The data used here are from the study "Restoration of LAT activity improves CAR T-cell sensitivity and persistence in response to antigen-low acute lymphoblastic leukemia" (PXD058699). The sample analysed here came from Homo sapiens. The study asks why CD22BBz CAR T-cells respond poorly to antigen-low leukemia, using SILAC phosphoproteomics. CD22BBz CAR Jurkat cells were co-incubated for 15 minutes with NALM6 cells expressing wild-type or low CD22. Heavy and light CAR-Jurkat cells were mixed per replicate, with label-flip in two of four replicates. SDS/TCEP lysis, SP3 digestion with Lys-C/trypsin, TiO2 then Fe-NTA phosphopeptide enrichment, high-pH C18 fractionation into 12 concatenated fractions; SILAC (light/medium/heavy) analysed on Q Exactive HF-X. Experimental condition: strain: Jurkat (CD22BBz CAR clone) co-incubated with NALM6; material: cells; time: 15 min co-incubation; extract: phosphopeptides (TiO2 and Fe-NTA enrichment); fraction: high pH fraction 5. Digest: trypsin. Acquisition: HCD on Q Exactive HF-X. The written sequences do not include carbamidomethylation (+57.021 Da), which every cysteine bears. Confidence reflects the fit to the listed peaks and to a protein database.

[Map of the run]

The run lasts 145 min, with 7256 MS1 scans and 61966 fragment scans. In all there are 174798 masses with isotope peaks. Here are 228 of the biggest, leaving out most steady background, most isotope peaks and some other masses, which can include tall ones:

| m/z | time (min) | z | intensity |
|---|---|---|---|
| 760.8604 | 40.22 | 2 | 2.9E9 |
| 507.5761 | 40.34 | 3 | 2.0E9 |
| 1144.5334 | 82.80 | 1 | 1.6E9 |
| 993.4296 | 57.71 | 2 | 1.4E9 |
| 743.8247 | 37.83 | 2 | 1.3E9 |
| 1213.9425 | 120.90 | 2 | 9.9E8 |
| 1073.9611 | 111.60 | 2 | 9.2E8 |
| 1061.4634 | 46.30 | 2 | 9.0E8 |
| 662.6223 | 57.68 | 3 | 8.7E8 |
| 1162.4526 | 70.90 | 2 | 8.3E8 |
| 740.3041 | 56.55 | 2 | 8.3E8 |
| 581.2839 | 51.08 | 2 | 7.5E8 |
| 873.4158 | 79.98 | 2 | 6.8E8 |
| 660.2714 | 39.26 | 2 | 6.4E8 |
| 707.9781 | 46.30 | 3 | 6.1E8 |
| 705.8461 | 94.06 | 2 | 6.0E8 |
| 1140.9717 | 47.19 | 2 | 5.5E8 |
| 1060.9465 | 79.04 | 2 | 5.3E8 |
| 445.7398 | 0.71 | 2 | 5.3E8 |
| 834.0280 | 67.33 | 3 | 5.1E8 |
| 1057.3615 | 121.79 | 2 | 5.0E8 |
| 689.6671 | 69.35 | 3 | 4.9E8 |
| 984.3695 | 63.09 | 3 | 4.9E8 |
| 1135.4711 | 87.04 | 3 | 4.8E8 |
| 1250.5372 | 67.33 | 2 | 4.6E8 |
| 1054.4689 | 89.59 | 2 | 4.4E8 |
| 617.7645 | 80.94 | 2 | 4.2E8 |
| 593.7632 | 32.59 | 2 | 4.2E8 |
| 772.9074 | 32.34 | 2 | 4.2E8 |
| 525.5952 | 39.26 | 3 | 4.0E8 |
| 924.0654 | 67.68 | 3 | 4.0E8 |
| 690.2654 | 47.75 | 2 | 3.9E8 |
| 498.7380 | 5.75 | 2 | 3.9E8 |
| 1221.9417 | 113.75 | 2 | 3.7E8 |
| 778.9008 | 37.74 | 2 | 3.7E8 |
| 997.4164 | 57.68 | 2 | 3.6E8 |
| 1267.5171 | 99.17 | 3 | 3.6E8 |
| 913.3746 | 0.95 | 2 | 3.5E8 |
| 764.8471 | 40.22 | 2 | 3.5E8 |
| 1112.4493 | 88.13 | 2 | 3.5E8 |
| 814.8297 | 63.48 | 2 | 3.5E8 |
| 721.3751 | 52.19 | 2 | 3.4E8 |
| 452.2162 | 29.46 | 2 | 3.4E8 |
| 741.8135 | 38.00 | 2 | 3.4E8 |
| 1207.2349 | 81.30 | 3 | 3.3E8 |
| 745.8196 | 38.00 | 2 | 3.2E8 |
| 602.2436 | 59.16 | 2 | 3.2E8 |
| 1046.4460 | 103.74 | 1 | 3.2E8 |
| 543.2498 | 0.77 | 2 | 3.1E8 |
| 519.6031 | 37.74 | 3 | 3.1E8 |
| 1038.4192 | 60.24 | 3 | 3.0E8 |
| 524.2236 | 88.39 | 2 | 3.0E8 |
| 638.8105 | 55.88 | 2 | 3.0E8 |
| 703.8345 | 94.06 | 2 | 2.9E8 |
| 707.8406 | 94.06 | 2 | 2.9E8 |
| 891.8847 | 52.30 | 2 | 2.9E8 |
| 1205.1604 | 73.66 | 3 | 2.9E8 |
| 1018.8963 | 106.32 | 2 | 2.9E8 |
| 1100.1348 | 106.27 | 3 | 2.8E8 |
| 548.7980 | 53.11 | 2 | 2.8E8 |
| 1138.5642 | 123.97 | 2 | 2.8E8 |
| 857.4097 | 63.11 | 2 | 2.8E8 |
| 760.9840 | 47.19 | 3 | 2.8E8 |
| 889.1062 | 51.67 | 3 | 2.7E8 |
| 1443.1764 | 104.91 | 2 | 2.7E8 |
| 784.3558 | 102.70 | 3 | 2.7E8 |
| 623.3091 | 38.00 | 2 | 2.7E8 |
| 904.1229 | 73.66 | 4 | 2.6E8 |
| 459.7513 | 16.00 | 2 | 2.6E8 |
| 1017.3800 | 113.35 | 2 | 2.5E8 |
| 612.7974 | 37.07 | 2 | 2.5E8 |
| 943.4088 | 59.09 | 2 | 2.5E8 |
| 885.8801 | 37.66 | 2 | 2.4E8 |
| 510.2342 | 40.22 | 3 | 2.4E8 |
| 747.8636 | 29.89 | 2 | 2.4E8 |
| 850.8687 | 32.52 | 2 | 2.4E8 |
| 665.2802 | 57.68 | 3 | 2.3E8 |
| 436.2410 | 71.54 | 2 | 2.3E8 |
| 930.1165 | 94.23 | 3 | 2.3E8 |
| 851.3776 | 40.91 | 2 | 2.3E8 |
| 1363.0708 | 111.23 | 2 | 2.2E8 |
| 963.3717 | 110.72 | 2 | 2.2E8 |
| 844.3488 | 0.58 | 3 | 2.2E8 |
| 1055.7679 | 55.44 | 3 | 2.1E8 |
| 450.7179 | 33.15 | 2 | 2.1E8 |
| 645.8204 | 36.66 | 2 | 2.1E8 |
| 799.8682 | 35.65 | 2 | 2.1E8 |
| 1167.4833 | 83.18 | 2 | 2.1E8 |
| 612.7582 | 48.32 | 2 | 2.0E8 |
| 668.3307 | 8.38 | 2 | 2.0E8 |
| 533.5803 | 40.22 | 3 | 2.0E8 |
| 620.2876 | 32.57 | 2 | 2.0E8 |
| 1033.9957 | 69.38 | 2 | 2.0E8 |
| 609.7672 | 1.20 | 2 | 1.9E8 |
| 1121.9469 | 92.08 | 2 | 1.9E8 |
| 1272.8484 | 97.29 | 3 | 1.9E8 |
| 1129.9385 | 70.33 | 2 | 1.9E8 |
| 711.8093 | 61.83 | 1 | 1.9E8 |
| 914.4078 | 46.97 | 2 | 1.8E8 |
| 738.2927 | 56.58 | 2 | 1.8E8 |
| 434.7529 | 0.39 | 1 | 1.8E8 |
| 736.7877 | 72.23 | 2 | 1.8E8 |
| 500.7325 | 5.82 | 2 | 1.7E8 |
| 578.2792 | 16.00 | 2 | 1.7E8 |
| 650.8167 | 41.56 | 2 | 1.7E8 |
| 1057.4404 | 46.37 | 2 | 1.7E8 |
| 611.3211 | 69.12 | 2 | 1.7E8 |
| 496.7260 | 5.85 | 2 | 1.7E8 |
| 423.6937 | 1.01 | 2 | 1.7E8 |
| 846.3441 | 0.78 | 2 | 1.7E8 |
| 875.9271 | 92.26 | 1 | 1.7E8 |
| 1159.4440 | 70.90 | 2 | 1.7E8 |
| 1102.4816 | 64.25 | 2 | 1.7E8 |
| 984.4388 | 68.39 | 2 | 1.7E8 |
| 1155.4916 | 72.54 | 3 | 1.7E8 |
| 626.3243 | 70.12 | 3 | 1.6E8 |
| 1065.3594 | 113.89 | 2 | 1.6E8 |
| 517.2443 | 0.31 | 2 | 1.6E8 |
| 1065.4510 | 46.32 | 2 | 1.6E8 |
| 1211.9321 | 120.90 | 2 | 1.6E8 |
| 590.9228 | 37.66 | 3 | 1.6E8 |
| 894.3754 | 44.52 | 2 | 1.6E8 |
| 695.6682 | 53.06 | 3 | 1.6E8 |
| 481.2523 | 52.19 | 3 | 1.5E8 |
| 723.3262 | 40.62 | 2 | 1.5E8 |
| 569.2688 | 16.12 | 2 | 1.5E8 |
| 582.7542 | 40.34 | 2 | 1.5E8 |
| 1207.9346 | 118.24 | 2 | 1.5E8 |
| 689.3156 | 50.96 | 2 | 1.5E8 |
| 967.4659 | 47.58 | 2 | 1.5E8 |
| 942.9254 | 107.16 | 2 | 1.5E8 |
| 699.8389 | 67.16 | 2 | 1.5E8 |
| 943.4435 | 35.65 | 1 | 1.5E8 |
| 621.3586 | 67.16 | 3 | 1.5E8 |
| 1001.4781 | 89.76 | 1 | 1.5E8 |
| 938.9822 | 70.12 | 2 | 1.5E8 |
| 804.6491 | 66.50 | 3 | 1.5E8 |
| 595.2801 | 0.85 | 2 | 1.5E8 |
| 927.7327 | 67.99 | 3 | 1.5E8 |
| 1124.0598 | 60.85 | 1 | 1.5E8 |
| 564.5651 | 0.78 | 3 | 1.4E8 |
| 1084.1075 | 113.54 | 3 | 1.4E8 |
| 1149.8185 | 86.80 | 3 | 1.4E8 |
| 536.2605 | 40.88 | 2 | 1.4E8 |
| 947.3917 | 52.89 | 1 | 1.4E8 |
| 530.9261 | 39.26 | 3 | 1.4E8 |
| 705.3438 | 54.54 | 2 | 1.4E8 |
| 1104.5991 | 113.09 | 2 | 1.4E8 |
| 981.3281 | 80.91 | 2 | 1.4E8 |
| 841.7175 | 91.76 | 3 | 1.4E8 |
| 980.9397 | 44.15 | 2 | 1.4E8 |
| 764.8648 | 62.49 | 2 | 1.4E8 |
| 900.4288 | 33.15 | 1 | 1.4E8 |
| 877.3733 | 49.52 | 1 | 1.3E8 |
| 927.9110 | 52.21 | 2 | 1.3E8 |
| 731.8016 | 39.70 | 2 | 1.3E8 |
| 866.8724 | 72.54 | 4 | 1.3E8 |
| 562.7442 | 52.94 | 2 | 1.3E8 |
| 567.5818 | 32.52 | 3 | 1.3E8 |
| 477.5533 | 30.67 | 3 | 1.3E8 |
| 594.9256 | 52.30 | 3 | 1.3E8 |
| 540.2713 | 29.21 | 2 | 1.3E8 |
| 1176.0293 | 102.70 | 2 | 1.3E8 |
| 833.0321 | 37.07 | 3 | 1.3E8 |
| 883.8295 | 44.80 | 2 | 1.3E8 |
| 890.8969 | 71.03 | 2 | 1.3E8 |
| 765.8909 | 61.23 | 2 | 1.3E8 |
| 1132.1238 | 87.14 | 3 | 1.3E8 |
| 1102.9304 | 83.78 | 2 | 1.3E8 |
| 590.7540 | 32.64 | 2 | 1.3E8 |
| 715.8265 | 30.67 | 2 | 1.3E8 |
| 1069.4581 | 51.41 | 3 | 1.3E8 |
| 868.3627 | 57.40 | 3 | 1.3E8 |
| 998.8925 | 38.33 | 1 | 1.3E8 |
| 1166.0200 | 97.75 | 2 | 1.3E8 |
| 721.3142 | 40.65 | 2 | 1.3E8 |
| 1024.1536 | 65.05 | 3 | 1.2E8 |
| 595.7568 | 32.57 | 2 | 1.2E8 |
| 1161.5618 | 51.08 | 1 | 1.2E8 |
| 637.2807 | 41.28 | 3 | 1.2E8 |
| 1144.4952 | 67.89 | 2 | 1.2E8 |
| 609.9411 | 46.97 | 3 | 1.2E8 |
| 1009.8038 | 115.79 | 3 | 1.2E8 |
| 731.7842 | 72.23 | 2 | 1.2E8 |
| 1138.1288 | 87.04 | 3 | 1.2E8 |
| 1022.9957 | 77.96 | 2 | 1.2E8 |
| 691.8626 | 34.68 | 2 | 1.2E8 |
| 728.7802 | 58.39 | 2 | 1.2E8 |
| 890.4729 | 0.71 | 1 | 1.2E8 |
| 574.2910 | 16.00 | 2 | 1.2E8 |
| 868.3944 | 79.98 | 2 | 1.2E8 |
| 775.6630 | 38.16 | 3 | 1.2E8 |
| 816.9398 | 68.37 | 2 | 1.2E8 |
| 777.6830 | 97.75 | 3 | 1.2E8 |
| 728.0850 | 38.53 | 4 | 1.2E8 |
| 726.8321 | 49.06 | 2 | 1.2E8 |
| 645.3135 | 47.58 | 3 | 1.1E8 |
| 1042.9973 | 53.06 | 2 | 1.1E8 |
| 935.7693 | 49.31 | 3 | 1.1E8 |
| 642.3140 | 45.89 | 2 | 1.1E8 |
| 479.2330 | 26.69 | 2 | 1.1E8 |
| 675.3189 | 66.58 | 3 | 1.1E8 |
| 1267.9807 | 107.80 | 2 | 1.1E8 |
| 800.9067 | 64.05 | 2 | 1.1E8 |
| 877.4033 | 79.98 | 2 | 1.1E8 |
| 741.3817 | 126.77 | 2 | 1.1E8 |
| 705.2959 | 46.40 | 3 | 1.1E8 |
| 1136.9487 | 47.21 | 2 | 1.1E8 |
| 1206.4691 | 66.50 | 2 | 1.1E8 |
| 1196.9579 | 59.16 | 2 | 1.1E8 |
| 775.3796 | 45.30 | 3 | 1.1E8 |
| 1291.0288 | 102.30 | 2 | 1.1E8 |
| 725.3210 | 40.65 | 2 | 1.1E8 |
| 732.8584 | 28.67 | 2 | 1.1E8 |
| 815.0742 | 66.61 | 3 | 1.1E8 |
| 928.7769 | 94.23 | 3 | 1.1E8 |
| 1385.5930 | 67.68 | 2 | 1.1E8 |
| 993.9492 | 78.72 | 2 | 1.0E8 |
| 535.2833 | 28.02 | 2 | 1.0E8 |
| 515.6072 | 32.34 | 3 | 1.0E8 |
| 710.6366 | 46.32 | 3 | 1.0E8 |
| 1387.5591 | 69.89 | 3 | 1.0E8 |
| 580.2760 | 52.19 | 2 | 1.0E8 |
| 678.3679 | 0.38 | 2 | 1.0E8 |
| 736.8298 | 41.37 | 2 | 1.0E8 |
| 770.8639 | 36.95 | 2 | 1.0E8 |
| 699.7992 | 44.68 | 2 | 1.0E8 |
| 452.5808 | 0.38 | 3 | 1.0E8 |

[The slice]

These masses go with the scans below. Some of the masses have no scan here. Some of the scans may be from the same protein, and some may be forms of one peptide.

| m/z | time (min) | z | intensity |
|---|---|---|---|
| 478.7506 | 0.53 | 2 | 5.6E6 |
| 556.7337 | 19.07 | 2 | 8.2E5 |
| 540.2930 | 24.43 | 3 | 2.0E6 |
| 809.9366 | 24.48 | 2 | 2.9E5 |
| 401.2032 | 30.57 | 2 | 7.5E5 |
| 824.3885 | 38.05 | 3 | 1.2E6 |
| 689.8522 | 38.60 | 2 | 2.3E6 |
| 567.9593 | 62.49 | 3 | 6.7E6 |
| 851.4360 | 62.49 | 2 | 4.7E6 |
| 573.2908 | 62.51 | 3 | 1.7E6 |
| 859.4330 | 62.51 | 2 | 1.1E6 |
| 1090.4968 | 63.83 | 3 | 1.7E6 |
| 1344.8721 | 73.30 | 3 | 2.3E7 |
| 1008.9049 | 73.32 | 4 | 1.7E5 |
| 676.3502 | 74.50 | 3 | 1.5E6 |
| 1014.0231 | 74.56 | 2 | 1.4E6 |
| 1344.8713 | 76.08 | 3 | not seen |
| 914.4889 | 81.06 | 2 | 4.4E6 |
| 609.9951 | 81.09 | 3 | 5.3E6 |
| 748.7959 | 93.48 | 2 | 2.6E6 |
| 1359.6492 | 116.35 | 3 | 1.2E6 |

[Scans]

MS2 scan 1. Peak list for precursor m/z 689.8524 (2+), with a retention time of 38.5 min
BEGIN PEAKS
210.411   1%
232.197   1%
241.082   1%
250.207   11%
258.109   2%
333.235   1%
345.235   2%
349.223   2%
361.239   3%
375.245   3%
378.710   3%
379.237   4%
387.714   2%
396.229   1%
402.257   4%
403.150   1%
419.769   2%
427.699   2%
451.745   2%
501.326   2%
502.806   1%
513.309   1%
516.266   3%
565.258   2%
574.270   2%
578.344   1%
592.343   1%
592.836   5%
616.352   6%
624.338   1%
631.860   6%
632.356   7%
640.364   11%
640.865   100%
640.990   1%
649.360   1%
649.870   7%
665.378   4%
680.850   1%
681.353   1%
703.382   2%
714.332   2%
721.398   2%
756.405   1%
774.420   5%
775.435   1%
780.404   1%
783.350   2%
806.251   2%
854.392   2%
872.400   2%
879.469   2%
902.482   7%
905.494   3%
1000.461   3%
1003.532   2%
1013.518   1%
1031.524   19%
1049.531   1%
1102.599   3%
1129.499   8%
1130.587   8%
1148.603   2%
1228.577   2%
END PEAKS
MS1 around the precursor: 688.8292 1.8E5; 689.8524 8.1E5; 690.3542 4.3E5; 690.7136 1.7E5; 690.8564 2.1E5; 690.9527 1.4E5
Candidate sequences:
1) R(+6.02)GLS(+79.97)VDSAQEVK(+4.03) [very high]
From: Transformation/transcription domain-associated protein (TRRAP, Q9Y4A5)
Peak identities: {"y2-H2O": 232.20, "y2": 250.21, "int(QE)": 258.11, "b3": 333.24, "y3-H2O": 361.24, "b8-H3PO4++": 387.71, "b4-H3PO4": 402.26, "b8-H2O++": 427.70, "b9-H3PO4++": 451.75, "b5-H3PO4": 501.33, "b10-H3PO4++": 516.27, "b10++": 565.26, "y5": 578.34, "b6-H3PO4": 616.35, "precursor-H3PO4++": 640.87, "y6": 665.38, "precursor-H2O++": 680.85, "precursor-H2O++ iso1": 681.35, "b7-H3PO4": 703.38, "b6": 714.33, "b8-H3PO4": 774.42, "y7": 780.40, "b7-H2O": 783.35, "b8-H2O": 854.39, "b8": 872.40, "y8": 879.47, "b9-H3PO4": 902.48, "b9": 1000.46, "b10-H3PO4": 1031.52, "b10": 1129.50, "b11-H3PO4": 1130.59, "b11": 1228.58}

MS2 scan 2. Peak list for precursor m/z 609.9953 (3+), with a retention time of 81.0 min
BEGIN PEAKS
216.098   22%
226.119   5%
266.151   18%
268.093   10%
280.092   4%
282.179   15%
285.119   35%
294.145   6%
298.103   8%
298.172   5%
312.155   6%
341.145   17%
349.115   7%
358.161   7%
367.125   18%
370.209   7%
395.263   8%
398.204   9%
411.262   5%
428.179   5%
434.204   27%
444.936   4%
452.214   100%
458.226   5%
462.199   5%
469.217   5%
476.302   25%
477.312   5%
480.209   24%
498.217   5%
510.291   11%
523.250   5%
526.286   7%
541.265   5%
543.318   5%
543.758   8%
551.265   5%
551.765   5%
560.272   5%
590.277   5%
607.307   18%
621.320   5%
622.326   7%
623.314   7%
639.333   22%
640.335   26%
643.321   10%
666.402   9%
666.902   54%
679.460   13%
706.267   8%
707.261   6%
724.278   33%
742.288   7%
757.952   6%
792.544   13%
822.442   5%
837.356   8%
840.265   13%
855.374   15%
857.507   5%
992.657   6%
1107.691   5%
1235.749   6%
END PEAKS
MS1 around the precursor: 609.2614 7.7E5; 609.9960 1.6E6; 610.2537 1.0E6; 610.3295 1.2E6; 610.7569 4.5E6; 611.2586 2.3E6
Candidate sequences:
1) SQS(+79.97)LPGADSLLAK(+4.03)PIDK(+4.03) [very high]
From: Transformation/transcription domain-associated protein (TRRAP, Q9Y4A5)
Peak identities: {"b2": 216.10, "int(PGA)": 226.12, "b3-H3PO4": 285.12, "int(PGAD)": 341.15, "b4-H3PO4": 398.20, "int(PGADS)": 428.18, "y4": 476.30, "int(PGADSL)": 541.27, "b7-H3PO4": 623.31, "y13++": 666.90, "y6": 679.46, "y15-H3PO4++": 757.95, "y7": 792.54, "y9": 992.66, "y10": 1107.69, "y12": 1235.75}

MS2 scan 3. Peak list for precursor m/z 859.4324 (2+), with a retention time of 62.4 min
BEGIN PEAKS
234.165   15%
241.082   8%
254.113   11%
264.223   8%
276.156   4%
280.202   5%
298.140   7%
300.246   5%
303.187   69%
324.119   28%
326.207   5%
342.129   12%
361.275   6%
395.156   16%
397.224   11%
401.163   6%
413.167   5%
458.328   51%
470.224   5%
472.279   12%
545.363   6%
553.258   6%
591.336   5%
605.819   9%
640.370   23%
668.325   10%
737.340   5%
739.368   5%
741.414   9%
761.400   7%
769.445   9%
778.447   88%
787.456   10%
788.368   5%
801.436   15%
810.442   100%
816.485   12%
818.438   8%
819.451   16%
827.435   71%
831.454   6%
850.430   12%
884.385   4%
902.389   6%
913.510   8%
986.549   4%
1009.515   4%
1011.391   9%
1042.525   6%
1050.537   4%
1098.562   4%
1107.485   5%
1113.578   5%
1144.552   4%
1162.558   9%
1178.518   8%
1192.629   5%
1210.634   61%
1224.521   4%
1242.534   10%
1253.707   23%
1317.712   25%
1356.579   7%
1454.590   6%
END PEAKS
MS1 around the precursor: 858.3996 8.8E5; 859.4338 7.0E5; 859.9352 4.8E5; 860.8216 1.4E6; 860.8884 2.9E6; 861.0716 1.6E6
Candidate sequences:
1) R(+6.02)AS(+79.97)PGLSM(+15.99)PSSSPPIK(+4.03) [very high]
From: Krueppel-like factor 3 (KLF3, P57682)
Peak identities: {"b2": 234.17, "y2": 264.22, "b3-H3PO4": 303.19, "y3": 361.28, "b3": 401.16, "y4": 458.33, "y5": 545.36, "int(PSSSPP)": 553.26, "b6": 668.33, "b7-H2O": 737.34, "precursor-H3PO4++": 810.44, "y8": 816.49, "precursor-CH4SO++": 827.44, "precursor-H2O++": 850.43, "b8-H2O": 884.39, "b8": 902.39, "y10-CH4SO": 986.55, "y10": 1050.54, "b12-H3PO4": 1162.56, "b12-H2O": 1242.53, "y13-CH4SO": 1253.71, "y13": 1317.71}

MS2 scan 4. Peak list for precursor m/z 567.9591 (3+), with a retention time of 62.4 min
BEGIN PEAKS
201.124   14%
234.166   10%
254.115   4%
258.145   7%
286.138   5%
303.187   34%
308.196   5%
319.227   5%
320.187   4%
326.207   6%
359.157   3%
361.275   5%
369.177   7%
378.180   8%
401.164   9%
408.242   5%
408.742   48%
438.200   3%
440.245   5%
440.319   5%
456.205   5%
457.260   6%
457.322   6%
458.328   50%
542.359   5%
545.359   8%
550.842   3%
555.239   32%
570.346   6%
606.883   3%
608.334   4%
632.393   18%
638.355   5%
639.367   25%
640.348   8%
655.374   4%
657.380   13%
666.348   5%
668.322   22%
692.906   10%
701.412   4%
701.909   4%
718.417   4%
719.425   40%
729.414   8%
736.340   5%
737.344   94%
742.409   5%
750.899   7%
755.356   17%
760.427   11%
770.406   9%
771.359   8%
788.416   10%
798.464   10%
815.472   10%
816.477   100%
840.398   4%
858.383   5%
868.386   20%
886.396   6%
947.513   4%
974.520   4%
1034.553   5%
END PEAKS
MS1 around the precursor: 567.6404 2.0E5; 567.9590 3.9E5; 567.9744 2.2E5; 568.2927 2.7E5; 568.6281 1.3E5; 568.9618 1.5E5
Compared with scan 3, this peptide measures about 15.99 Da lighter. Recurring here: scan 3's b2, b3, b6, y3, y4, y5 and y8. Moved by the same mass: that scan's b8 to 886.40, y10 to 1034.55.
Candidate sequences:
1) R(+6.02)AS(+79.97)PGLSMPSSSPPIK(+4.03) [very high]
From: Krueppel-like factor 3 (KLF3, P57682)
Peak identities: {"int(LS)": 201.12, "b2": 234.17, "int(GLS)": 258.15, "b3-H3PO4": 303.19, "int(PPI)": 308.20, "int(PSSS)": 359.16, "y3": 361.28, "b7-H2O++": 369.18, "b7++": 378.18, "b3": 401.16, "y8++": 408.74, "y4-H2O": 440.32, "b5-H3PO4": 457.26, "y4": 458.33, "y5": 545.36, "b5": 555.24, "b6-H3PO4": 570.35, "y6": 632.39, "b7-H3PO4": 657.38, "b6": 668.32, "y7-H2O": 701.41, "y7": 719.43, "b7-H2O": 737.34, "b7": 755.36, "b8-H3PO4": 788.42, "y8-H2O": 798.46, "y8": 816.48, "b8-H2O": 868.39, "b8": 886.40, "y9": 947.51, "y10": 1034.55}

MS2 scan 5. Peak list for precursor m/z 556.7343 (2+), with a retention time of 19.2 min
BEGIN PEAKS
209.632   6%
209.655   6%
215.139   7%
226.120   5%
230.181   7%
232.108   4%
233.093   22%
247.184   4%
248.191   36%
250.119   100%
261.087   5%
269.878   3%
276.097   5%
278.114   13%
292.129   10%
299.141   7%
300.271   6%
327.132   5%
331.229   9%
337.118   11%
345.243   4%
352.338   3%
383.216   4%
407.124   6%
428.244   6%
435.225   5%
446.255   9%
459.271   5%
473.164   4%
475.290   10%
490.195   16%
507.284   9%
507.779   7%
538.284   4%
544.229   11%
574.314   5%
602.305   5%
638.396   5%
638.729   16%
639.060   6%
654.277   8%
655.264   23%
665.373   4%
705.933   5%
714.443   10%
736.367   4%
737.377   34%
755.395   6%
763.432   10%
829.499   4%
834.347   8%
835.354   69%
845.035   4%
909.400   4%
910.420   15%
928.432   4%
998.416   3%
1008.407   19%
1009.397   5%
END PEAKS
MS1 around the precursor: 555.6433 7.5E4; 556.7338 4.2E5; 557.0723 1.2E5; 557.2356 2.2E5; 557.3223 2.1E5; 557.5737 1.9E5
Candidate sequences:
1) NYYQDT(+79.97)PK(+4.03) [very high]
From: Nucleolar protein 16 (NOP16, Q9Y3C1)
Peak identities: {"y2-H2O": 230.18, "y2": 248.19, "a2": 250.12, "b2-NH3": 261.09, "b2": 278.11, "int(YQ)": 292.13, "int(YY-CO)": 299.14, "int(YY)": 327.13, "y3-H3PO4": 331.23, "y4-H3PO4": 446.26, "y4": 544.23, "y5-H3PO4": 574.31, "y5-H2O": 654.28, "y5-NH3": 655.26, "y6-H3PO4": 737.38, "y6": 835.35, "y7": 998.42}

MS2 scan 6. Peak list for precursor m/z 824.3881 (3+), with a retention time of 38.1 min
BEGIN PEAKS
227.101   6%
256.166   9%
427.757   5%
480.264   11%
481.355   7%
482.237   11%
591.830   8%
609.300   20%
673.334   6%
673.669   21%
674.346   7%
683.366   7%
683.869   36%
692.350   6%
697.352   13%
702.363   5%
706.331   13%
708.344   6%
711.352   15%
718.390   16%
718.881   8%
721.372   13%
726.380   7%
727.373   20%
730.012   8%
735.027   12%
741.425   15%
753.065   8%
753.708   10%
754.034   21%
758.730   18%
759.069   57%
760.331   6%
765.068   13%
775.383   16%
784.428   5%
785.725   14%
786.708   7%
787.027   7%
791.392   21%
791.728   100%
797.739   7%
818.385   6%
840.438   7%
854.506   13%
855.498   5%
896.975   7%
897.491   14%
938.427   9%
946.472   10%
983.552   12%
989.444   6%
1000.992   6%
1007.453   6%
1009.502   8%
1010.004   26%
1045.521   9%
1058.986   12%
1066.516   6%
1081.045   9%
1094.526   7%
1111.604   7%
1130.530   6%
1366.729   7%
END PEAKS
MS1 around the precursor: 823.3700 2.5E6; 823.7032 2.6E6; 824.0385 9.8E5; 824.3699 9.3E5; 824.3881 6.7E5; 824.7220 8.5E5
Candidate sequences:
1) LGAGGGS(+79.97)PEK(+4.03)S(+79.97)PSAQELK(+4.03)EQGNR(+6.02) [very high]
From: E3 ubiquitin-protein ligase CHIP (STUB1, Q9UNE7)
Peak identities: {"int(PE)": 227.10, "y7++": 427.76, "y4": 480.26, "b7-H3PO4": 482.24, "y10++": 591.83, "y5": 609.30, "y12++": 683.87, "y13-H3PO4++": 718.39, "y6": 741.43, "b16-H3PO4++": 760.33, "y14-H3PO4++": 784.43, "precursor-H3PO4+++": 791.73, "precursor-H2O+++": 818.39, "b10-H3PO4": 840.44, "y7": 854.51, "y16-H3PO4++": 897.49, "b10": 938.43, "y16++": 946.47, "y8": 983.55, "b11-H3PO4": 1007.45, "y18-H3PO4++": 1009.50, "y20-H3PO4++": 1066.52, "y9": 1111.60, "y12": 1366.73}

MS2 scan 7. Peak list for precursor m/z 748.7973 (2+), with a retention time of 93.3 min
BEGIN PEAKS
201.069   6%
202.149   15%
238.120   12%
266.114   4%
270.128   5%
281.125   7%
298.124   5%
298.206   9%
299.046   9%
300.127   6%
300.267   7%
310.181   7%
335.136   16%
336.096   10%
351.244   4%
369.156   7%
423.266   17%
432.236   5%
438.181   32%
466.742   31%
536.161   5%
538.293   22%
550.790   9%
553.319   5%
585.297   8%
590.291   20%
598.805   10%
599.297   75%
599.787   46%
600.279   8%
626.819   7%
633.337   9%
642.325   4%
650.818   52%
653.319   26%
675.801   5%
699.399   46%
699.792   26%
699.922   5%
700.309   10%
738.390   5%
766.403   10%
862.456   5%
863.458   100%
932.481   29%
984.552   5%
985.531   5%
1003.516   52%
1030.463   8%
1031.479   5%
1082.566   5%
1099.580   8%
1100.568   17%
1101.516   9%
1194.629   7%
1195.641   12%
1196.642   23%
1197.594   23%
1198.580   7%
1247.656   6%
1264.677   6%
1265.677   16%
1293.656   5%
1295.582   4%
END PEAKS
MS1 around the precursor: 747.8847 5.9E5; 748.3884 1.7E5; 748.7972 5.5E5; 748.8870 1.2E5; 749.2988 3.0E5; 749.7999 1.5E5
Candidate sequences:
1) MS(+79.97)PAS(+79.97)PIDDIER(+6.02) [very high]
From: ELL-associated factor 2 (EAF2, Q96CJ1)
Peak identities: {"b2-H3PO4": 201.07, "b3-H3PO4": 298.12, "b2": 299.05, "y2": 310.18, "int(S(+79.97)PA)": 336.10, "b4-H3PO4": 369.16, "y3": 423.27, "y7++": 432.24, "y8-H3PO4++": 466.74, "b5-H3PO4": 536.16, "y4": 538.29, "y10-H3PO4++": 550.79, "y5": 653.32, "y6": 766.40, "y7": 863.46, "y8-H3PO4": 932.48, "y9-H3PO4": 1003.52, "y8": 1030.46, "y10-H3PO4": 1100.57}

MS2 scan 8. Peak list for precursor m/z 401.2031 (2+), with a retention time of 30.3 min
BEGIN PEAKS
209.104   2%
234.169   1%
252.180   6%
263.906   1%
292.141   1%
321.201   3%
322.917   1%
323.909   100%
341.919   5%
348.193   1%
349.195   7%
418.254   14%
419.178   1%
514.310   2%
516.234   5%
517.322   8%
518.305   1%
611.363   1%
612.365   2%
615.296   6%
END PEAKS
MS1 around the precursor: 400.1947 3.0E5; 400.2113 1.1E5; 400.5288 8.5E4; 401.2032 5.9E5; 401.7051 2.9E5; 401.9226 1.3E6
Candidate sequences:
1) TLAPS(+79.97)AR(+6.02) [very high]
From: Lysine-specific demethylase 5C (KDM5C, P41229)
Peak identities: {"y2": 252.18, "y3-H3PO4": 321.20, "y4-H3PO4": 418.25, "y3": 419.18, "y4": 516.23}

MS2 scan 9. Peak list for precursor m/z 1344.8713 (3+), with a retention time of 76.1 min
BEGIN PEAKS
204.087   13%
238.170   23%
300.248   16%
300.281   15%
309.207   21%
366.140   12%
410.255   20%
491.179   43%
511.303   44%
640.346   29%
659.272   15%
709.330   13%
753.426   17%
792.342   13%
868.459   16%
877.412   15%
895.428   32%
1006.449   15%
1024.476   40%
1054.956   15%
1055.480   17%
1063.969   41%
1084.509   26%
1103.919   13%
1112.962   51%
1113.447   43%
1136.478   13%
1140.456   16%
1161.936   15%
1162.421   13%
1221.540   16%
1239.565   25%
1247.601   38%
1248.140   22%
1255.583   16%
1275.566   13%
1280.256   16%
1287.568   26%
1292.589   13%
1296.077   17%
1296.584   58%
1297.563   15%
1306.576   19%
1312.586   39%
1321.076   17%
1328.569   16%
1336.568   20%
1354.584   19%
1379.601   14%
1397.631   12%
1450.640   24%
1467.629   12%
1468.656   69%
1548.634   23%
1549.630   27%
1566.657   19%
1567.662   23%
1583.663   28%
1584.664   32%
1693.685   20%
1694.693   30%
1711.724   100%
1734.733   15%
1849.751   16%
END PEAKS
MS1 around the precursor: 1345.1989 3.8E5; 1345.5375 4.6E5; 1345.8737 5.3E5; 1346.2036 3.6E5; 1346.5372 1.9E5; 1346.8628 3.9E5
Candidate sequences:
1) TINNQHSVESQDNDQPDYDS(+79.97)VAS(+79.97)DEDTDLETTASK(+4.03) [low]
2) TINNQHSVESQDNDQPDYDS(+79.97)VASDEDT(+79.97)DLETTASK(+4.03) [very low]
Too few site-determining ions to place the modification firmly.
From: ARF GTPase-activating protein GIT2 (GIT2, Q14161), if the peptide is right
Peak identities (top candidate): {"y2": 238.17, "y3": 309.21, "y4": 410.26, "int(PDYD)": 491.18, "y5": 511.30, "y6": 640.35, "y7": 753.43, "y8": 868.46, "b8-NH3": 877.41, "b9-NH3": 1006.45, "y20-H3PO4++": 1112.96, "y20++": 1161.94, "b11-NH3": 1221.54, "b12-NH3": 1336.57, "y13-H3PO4": 1397.63, "b13-NH3": 1450.64, "b13": 1467.63, "y14-H3PO4": 1468.66, "y14-H2O": 1548.63, "y14-NH3": 1549.63, "y14": 1566.66, "y14 iso1": 1567.66, "b15-NH3": 1693.69, "b15-NH3 iso1": 1694.69, "y16-H3PO4": 1734.73, "y17-H3PO4": 1849.75}

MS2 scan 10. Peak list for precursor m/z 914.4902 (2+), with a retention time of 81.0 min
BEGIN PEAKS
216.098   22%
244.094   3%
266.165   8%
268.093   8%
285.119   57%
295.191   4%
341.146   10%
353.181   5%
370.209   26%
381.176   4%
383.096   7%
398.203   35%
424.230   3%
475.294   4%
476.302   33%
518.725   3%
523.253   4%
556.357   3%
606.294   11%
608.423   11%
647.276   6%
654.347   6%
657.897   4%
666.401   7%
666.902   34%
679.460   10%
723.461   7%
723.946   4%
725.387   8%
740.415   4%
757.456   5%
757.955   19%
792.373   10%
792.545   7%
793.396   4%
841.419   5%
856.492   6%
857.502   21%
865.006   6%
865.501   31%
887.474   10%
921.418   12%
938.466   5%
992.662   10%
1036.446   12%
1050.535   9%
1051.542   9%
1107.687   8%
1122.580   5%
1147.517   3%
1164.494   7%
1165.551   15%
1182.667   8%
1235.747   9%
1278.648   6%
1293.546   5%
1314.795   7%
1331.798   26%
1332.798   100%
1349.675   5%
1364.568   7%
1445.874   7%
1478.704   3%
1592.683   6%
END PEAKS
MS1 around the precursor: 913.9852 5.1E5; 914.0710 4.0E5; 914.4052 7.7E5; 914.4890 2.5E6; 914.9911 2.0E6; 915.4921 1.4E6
Same neutral mass as scan 2, at another charge and at about the same time. Shared peaks include scan 2's b2, y4, y6, y7, y9, y10, y12 and y13++.
Candidate sequences:
1) SQS(+79.97)LPGADSLLAK(+4.03)PIDK(+4.03) [very high]
From: Transformation/transcription domain-associated protein (TRRAP, Q9Y4A5)
Peak identities: {"b2": 216.10, "int(GAD)": 244.09, "y2": 266.17, "b3-H3PO4": 285.12, "int(PGAD)": 341.15, "b3": 383.10, "b4-H3PO4": 398.20, "y4": 476.30, "y5": 608.42, "y13-H2O++": 657.90, "y13++": 666.90, "y6": 679.46, "y15-H3PO4++": 757.96, "y7": 792.55, "precursor-H3PO4++": 865.50, "b10-H3PO4": 938.47, "y9": 992.66, "b10": 1036.45, "b11-H3PO4": 1051.54, "y10": 1107.69, "b12-H3PO4": 1122.58, "y12": 1235.75, "y13-H2O": 1314.80, "y13": 1332.80, "y14": 1445.87}

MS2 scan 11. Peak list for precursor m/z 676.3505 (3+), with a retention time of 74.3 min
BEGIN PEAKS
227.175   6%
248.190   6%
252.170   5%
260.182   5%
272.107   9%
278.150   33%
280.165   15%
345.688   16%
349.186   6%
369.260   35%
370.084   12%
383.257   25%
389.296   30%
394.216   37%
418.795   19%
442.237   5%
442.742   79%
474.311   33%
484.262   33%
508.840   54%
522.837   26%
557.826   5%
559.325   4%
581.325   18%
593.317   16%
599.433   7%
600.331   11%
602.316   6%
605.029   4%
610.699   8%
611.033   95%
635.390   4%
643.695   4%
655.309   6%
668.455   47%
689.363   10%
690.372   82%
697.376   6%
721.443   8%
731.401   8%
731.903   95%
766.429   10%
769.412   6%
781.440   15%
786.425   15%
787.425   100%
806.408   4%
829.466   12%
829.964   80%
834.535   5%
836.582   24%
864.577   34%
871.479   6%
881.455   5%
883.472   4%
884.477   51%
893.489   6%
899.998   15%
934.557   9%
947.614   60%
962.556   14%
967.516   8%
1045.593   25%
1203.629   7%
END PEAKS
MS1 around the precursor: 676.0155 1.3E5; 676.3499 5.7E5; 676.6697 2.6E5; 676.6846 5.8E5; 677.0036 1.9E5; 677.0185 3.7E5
Candidate sequences:
1) LLR(+6.02)PLS(+79.97)PVT(+79.97)PPPPNSGSK(+4.03) [very high]
From: Histone-lysine N-methyltransferase SETD5 (SETD5, Q9C0A6)
Peak identities: {"b2": 227.18, "int(R(+6.02)P)": 260.18, "y7++": 345.69, "b7-H3PO4++": 383.26, "b3": 389.30, "y8++": 394.22, "y9++": 442.74, "y10-H3PO4++": 484.26, "y6": 593.32, "b5": 599.43, "precursor-H3PO4+++": 643.70, "b6-H3PO4": 668.46, "y7": 690.37, "b6": 766.43, "y8-H2O": 769.41, "y8": 787.43, "b8-H3PO4": 864.58, "y9": 884.48, "a8": 934.56, "b8": 962.56, "y10-H3PO4": 967.52, "b9-H3PO4": 1045.59}

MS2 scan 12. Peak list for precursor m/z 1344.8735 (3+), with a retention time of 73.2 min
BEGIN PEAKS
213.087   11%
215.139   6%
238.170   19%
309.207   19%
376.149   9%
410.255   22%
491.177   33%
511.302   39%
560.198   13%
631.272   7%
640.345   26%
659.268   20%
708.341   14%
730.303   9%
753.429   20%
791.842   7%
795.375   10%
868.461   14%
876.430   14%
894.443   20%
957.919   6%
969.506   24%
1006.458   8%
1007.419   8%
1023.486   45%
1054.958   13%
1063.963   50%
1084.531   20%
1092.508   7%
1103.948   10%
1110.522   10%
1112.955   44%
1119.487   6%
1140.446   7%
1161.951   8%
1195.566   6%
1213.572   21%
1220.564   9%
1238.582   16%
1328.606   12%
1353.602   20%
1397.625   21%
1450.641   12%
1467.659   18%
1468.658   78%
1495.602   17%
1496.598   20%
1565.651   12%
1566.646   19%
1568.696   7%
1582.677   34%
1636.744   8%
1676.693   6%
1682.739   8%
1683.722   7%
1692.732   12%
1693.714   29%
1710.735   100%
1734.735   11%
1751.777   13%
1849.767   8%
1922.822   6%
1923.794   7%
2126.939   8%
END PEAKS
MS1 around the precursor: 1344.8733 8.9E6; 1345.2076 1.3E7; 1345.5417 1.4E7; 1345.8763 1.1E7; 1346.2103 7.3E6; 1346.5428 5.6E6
Candidate sequences:
1) TINNQHSVESQDNDQPDYDS(+79.97)VAS(+79.97)DEDTDLETTASK(+4.03) [high]
From: ARF GTPase-activating protein GIT2 (GIT2, Q14161)
Peak identities: {"int(PD)": 213.09, "b2": 215.14, "y2": 238.17, "y3": 309.21, "int(PDY)": 376.15, "y4": 410.26, "int(PDYD)": 491.18, "y5": 511.30, "y6": 640.35, "b6": 708.34, "y7": 753.43, "b14++": 791.84, "b7": 795.38, "y8": 868.46, "b8-H2O": 876.43, "b8": 894.44, "y9": 969.51, "b9-NH3": 1006.46, "b9": 1023.49, "y10": 1084.53, "b10-H2O": 1092.51, "b10": 1110.52, "y20-H3PO4++": 1112.96, "y20++": 1161.95, "y11-H2O": 1195.57, "y11": 1213.57, "b11-H2O": 1220.56, "b11": 1238.58, "y12": 1328.61, "b12": 1353.60, "y13-H3PO4": 1397.63, "b13": 1467.66, "y14-H3PO4": 1468.66, "y13": 1495.60, "y13 iso1": 1496.60, "b14-NH3": 1565.65, "y14": 1566.65, "b14": 1582.68, "a15": 1682.74, "b15-H2O": 1692.73, "b15-NH3": 1693.71, "b15": 1710.74, "y16-H3PO4": 1734.74, "y17-H3PO4": 1849.77, "b17": 1922.82}

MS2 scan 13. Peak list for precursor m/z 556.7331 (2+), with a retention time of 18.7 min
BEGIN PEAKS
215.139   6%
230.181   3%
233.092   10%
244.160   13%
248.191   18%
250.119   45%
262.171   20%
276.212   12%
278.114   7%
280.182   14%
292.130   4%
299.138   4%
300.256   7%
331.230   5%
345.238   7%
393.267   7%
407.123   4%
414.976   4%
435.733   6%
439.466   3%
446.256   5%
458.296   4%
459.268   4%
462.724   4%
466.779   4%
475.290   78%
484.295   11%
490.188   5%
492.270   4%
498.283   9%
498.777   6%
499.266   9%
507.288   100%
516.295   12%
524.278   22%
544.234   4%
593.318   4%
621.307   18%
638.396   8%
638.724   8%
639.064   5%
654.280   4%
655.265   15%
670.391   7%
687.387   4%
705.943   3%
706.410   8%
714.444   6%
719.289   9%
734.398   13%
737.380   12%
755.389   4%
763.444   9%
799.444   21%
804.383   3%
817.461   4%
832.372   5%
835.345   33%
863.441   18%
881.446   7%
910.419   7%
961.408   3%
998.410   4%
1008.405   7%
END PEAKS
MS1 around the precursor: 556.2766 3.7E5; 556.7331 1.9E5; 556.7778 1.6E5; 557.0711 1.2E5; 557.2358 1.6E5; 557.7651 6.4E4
The same precursor as scan 5 and at about the same time. Recurring here: that scan's b2, y2, y4, y6 and y7.
Candidate sequences:
1) NYYQDT(+79.97)PK(+4.03) [very high]
From: Nucleolar protein 16 (NOP16, Q9Y3C1)
Peak identities: {"y2-H2O": 230.18, "y2": 248.19, "a2": 250.12, "b2": 278.11, "y3-H3PO4": 331.23, "y4-H3PO4": 446.26, "y4": 544.23, "y5-H2O": 654.28, "y5-NH3": 655.27, "y6-H3PO4": 737.38, "y6": 835.35, "y7": 998.41}

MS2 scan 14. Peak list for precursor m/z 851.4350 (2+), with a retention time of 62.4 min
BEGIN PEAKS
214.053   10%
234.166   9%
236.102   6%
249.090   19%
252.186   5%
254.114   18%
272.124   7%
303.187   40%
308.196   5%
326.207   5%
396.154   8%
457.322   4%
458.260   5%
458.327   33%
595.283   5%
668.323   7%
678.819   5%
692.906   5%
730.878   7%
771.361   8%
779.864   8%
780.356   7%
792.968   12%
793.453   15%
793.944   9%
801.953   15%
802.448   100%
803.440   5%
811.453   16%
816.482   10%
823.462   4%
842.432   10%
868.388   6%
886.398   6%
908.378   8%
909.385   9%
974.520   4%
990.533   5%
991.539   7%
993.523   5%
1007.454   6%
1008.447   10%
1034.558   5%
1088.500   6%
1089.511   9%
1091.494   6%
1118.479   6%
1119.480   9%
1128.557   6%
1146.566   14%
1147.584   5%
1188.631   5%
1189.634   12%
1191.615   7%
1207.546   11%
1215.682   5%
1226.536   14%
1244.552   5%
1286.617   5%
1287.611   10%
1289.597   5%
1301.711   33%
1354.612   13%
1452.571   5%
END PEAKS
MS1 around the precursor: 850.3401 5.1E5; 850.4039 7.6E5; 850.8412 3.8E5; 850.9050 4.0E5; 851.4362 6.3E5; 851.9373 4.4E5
The same neutral mass as scan 4, in a different charge state and at about the same time. Shared peaks include that scan's b2, b6, b8, y4, y8 and y10.
Candidate sequences:
1) R(+6.02)AS(+79.97)PGLSMPSSSPPIK(+4.03) [moderate]
From: Krueppel-like factor 3 (KLF3, P57682), if the peptide is right
Peak identities: {"b2": 234.17, "int(PSS-H2O)": 254.11, "int(PSS)": 272.12, "b3-H3PO4": 303.19, "int(PPI)": 308.20, "y4": 458.33, "b6": 668.32, "precursor-H3PO4++": 802.45, "y8": 816.48, "precursor-H2O++": 842.43, "b8-H2O": 868.39, "b8": 886.40, "y10": 1034.56, "b12-H3PO4": 1146.57, "b12-H2O": 1226.54, "b12": 1244.55, "y13": 1301.71}

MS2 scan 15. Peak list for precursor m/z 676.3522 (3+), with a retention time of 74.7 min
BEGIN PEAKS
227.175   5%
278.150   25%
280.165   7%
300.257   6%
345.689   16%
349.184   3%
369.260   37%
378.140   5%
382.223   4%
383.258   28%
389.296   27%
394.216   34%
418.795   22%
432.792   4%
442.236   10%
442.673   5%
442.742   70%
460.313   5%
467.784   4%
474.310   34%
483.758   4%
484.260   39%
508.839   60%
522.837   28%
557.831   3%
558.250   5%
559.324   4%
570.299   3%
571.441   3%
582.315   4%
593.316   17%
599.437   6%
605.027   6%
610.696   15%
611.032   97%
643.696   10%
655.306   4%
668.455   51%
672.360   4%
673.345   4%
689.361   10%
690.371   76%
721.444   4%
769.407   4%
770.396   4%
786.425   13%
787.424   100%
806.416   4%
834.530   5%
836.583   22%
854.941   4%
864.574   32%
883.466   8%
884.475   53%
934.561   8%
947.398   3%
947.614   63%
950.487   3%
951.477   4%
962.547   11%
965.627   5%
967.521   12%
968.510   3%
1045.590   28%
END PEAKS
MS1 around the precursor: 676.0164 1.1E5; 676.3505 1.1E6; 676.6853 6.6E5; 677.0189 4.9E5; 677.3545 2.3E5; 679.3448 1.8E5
Same precursor as scan 11 and at about the same time. The peaks in common include scan 11's b8, y6, y7, y7++, y8, y8++, y9 and y9++.
Candidate sequences:
1) LLR(+6.02)PLS(+79.97)PVT(+79.97)PPPPNSGSK(+4.03) [very high]
From: Histone-lysine N-methyltransferase SETD5 (SETD5, Q9C0A6)
Peak identities: {"b2": 227.18, "y7++": 345.69, "int(PLS(+79.97))": 378.14, "y4": 382.22, "b7-H3PO4++": 383.26, "b3": 389.30, "y8++": 394.22, "b8-H3PO4++": 432.79, "y9++": 442.74, "y10-H3PO4++": 484.26, "a5": 571.44, "y12-H3PO4++": 582.32, "y6": 593.32, "b5": 599.44, "precursor-H3PO4+++": 643.70, "b6-H3PO4": 668.46, "y7-H2O": 672.36, "y7-NH3": 673.35, "y7": 690.37, "y8-H2O": 769.41, "y8-NH3": 770.40, "y8": 787.42, "b8-H3PO4": 864.57, "y9": 884.48, "a8": 934.56, "b8": 962.55, "y10-H3PO4": 967.52, "b9-H3PO4": 1045.59}

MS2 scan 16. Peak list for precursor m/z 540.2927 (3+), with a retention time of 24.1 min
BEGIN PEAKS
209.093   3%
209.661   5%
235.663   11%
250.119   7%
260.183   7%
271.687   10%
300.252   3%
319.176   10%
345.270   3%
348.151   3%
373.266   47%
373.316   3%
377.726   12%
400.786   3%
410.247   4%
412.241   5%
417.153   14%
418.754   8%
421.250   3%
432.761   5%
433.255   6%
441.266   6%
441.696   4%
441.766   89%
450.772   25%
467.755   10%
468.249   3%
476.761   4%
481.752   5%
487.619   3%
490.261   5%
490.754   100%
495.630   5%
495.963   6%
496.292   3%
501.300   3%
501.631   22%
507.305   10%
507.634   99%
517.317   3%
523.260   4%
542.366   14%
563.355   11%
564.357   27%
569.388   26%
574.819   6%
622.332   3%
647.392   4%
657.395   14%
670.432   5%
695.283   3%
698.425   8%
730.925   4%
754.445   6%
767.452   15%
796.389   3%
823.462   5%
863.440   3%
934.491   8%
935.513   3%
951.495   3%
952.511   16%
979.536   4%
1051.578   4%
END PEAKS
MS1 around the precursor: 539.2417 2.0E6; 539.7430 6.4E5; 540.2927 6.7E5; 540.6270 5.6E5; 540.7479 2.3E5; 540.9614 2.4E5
Candidate sequences:
1) R(+6.02)PLPVES(+79.97)PDTQR(+6.02)K(+4.03) [very high]
From: Krueppel-like factor 3 (KLF3, P57682)
Peak identities: {"b4++": 235.66, "b2": 260.18, "y4++": 271.69, "a3": 345.27, "b3": 373.27, "y6++": 377.73, "y7-H3PO4++": 412.24, "b8-H3PO4++": 432.76, "y8-H3PO4++": 476.76, "precursor-H3PO4+++": 507.63, "y4": 542.37, "b5": 569.39, "y10-H3PO4++": 574.82, "y5": 657.40, "a6": 670.43, "b6": 698.43, "y6": 754.45, "b7-H3PO4": 767.45, "y7-H3PO4": 823.46, "y8-H3PO4": 952.51, "b9-H3PO4": 979.54, "y9-H3PO4": 1051.58}

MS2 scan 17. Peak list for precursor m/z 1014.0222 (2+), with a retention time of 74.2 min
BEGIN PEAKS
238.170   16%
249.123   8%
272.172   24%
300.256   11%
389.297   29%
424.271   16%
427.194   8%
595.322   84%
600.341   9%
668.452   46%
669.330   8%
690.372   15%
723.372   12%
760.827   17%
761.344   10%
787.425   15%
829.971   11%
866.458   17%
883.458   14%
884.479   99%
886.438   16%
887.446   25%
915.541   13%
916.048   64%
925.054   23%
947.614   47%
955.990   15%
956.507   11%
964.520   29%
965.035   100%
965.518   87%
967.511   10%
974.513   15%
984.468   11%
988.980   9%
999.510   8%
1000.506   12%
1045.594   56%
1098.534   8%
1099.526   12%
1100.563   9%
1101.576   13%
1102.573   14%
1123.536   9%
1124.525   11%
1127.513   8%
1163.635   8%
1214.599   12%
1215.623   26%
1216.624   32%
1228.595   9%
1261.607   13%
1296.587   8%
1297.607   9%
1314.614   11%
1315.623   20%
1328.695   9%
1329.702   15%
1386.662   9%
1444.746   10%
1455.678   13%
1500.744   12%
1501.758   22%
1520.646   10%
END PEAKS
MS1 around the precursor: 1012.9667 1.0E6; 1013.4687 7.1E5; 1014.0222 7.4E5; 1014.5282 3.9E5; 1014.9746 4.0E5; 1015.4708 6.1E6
The same neutral mass as scan 11, at another charge and at about the same time. The peaks in common include that scan's b3, y7, y8 and y9.
Candidate sequences:
1) LLR(+6.02)PLS(+79.97)PVT(+79.97)PPPPNSGSK(+4.03) [high]
From: Histone-lysine N-methyltransferase SETD5 (SETD5, Q9C0A6)
Peak identities: {"y2": 238.17, "b3": 389.30, "b6-H3PO4": 668.45, "y7": 690.37, "y8": 787.43, "y9": 884.48, "b16-H2O++": 886.44, "precursor-H3PO4++": 965.04, "y10-H3PO4": 967.51, "b9-H3PO4": 1045.59, "y12-H3PO4": 1163.64, "y12": 1261.61}

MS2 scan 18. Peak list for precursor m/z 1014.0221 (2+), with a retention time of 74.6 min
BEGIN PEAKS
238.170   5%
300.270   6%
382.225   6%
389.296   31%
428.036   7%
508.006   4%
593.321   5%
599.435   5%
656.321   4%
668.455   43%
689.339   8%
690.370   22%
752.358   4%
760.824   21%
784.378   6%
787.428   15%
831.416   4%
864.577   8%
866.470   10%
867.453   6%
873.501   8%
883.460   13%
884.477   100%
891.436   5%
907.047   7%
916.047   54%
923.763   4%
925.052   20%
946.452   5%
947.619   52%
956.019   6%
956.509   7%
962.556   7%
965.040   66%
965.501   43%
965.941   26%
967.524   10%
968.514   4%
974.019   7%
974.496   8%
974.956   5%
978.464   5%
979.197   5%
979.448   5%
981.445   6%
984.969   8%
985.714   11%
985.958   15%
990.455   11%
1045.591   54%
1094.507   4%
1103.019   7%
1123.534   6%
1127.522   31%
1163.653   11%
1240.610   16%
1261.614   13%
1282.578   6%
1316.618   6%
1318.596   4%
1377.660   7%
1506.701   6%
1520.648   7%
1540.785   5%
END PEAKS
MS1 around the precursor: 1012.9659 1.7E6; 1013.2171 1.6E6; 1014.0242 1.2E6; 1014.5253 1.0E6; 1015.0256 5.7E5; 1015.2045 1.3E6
The same neutral mass as scan 11, at another charge and at about the same time. The peaks in common include scan 11's b3, b5, b8, y6, y7, y8 and y9.
Candidate sequences:
1) LLR(+6.02)PLS(+79.97)PVT(+79.97)PPPPNSGSK(+4.03) [very high]
From: Histone-lysine N-methyltransferase SETD5 (SETD5, Q9C0A6)
Peak identities: {"y2": 238.17, "y4": 382.23, "b3": 389.30, "y6": 593.32, "b5": 599.44, "b6-H3PO4": 668.46, "y7": 690.37, "y8": 787.43, "b8-H3PO4": 864.58, "y9-H2O": 866.47, "y9-NH3": 867.45, "y9": 884.48, "b8": 962.56, "precursor-H3PO4++": 965.04, "y10-H3PO4": 967.52, "b9-H3PO4": 1045.59, "b10": 1240.61, "y12": 1261.61, "y15-H3PO4": 1540.79}

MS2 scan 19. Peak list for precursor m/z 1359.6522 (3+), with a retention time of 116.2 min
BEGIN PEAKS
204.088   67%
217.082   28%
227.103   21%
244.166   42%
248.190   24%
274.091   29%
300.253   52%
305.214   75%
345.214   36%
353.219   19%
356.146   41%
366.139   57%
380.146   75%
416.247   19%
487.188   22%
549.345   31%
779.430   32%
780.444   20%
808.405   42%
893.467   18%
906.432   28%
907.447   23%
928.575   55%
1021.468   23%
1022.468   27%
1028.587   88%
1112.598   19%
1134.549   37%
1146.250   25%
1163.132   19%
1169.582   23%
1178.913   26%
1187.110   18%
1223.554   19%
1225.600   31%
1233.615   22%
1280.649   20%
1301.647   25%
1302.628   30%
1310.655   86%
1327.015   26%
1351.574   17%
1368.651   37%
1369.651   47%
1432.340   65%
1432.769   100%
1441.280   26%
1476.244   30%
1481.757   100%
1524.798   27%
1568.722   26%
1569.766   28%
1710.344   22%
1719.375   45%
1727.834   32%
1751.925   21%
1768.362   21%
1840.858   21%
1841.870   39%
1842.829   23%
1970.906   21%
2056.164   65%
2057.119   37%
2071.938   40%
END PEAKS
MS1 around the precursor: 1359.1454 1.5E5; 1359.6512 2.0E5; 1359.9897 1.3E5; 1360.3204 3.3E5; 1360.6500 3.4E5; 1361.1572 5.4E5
Candidate sequences:
1) TDYYPEEMS(+79.97)PPLMNSVSPPQALLQENHPSVIVQPGK(+4.03) [very low]
2) TDYYPEEMSPPLMNSVS(+79.97)PPQALLQENHPSVIVQPGK(+4.03) [very low]
3) TDYYPEEMSPPLMNS(+79.97)VSPPQALLQENHPSVIVQPGK(+4.03) [very low]
Too few site-determining ions to place the modification firmly.
From: Krueppel-like factor 3 (KLF3, P57682), if the peptide is right
Peak identities (top candidate): {"b2": 217.08, "y3": 305.21, "int(PEE)": 356.15, "b3": 380.15, "y4-NH3": 416.25, "int(PEEM)": 487.19, "y9": 928.58, "y19++": 1028.59, "precursor-H3PO4+++": 1327.02, "y27-NH3++": 1432.77, "y27++": 1441.28, "y28++": 1524.80, "y31-H2O++": 1710.34, "y31++": 1719.38, "y33-NH3++": 1840.86, "y19": 2056.16}

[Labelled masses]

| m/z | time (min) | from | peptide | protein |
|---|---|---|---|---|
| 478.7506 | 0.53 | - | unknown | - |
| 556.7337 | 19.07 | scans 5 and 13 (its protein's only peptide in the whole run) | NYYQDT(+79.97)PK(+4.03) | NOP16 (rests on one peptide) |
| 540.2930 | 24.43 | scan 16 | R(+6.02)PLPVES(+79.97)PDTQR(+6.02)K(+4.03) | KLF3 |
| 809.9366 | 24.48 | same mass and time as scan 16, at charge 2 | R(+6.02)PLPVES(+79.97)PDTQR(+6.02)K(+4.03) | KLF3 |
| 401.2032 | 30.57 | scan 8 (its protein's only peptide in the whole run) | TLAPS(+79.97)AR(+6.02) | KDM5C (rests on one peptide) |
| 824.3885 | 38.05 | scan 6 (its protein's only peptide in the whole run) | LGAGGGS(+79.97)PEK(+4.03)S(+79.97)PSAQELK(+4.03)EQGNR(+6.02) | STUB1 (rests on one peptide) |
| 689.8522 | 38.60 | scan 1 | R(+6.02)GLS(+79.97)VDSAQEVK(+4.03) | TRRAP |
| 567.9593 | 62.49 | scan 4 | R(+6.02)AS(+79.97)PGLSMPSSSPPIK(+4.03) | KLF3 |
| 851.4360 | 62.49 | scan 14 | R(+6.02)AS(+79.97)PGLSMPSSSPPIK(+4.03) (uncertain) | KLF3, if the peptide is right |
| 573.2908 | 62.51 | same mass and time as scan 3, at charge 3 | R(+6.02)AS(+79.97)PGLSM(+15.99)PSSSPPIK(+4.03) | KLF3 |
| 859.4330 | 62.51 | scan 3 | R(+6.02)AS(+79.97)PGLSM(+15.99)PSSSPPIK(+4.03) | KLF3 |
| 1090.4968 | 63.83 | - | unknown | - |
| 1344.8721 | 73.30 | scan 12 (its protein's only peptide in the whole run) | TINNQHSVESQDNDQPDYDS(+79.97)VAS(+79.97)DEDTDLETTASK(+4.03) | GIT2 (rests on one peptide) |
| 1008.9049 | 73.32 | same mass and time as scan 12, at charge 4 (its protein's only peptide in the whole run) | TINNQHSVESQDNDQPDYDS(+79.97)VAS(+79.97)DEDTDLETTASK(+4.03) | GIT2 (rests on one peptide) |
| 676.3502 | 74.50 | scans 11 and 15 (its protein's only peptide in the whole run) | LLR(+6.02)PLS(+79.97)PVT(+79.97)PPPPNSGSK(+4.03) | SETD5 (rests on one peptide) |
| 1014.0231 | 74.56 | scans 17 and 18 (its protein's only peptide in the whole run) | LLR(+6.02)PLS(+79.97)PVT(+79.97)PPPPNSGSK(+4.03) | SETD5 (rests on one peptide) |
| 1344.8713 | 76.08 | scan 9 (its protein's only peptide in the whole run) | TINNQHSVESQDNDQPDYDS(+79.97)VAS(+79.97)DEDTDLETTASK(+4.03) (only a guess) | GIT2, if the peptide is right (rests on one peptide) |
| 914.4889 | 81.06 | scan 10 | SQS(+79.97)LPGADSLLAK(+4.03)PIDK(+4.03) | TRRAP |
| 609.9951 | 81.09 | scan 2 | SQS(+79.97)LPGADSLLAK(+4.03)PIDK(+4.03) | TRRAP |
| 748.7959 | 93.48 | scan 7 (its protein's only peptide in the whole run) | MS(+79.97)PAS(+79.97)PIDDIER(+6.02) | EAF2 (rests on one peptide) |
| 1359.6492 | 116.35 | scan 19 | TDYYPEEMS(+79.97)PPLMNSVSPPQALLQENHPSVIVQPGK(+4.03) (only a guess) | KLF3, if the peptide is right |

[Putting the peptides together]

- Scans 1, 2 and 10: 2 peptides of Transformation/transcription domain-associated protein (TRRAP, Q9Y4A5). These scans cover residues 2048-2059 and 2075-2091 of its 3859 residues.
- Scans 3, 4 and 16: 2 peptides of Krueppel-like factor 3 (KLF3, P57682). These scans cover residues 90-105 and 244-256 of its 345 residues. Scans 14 and 19 may belong here too.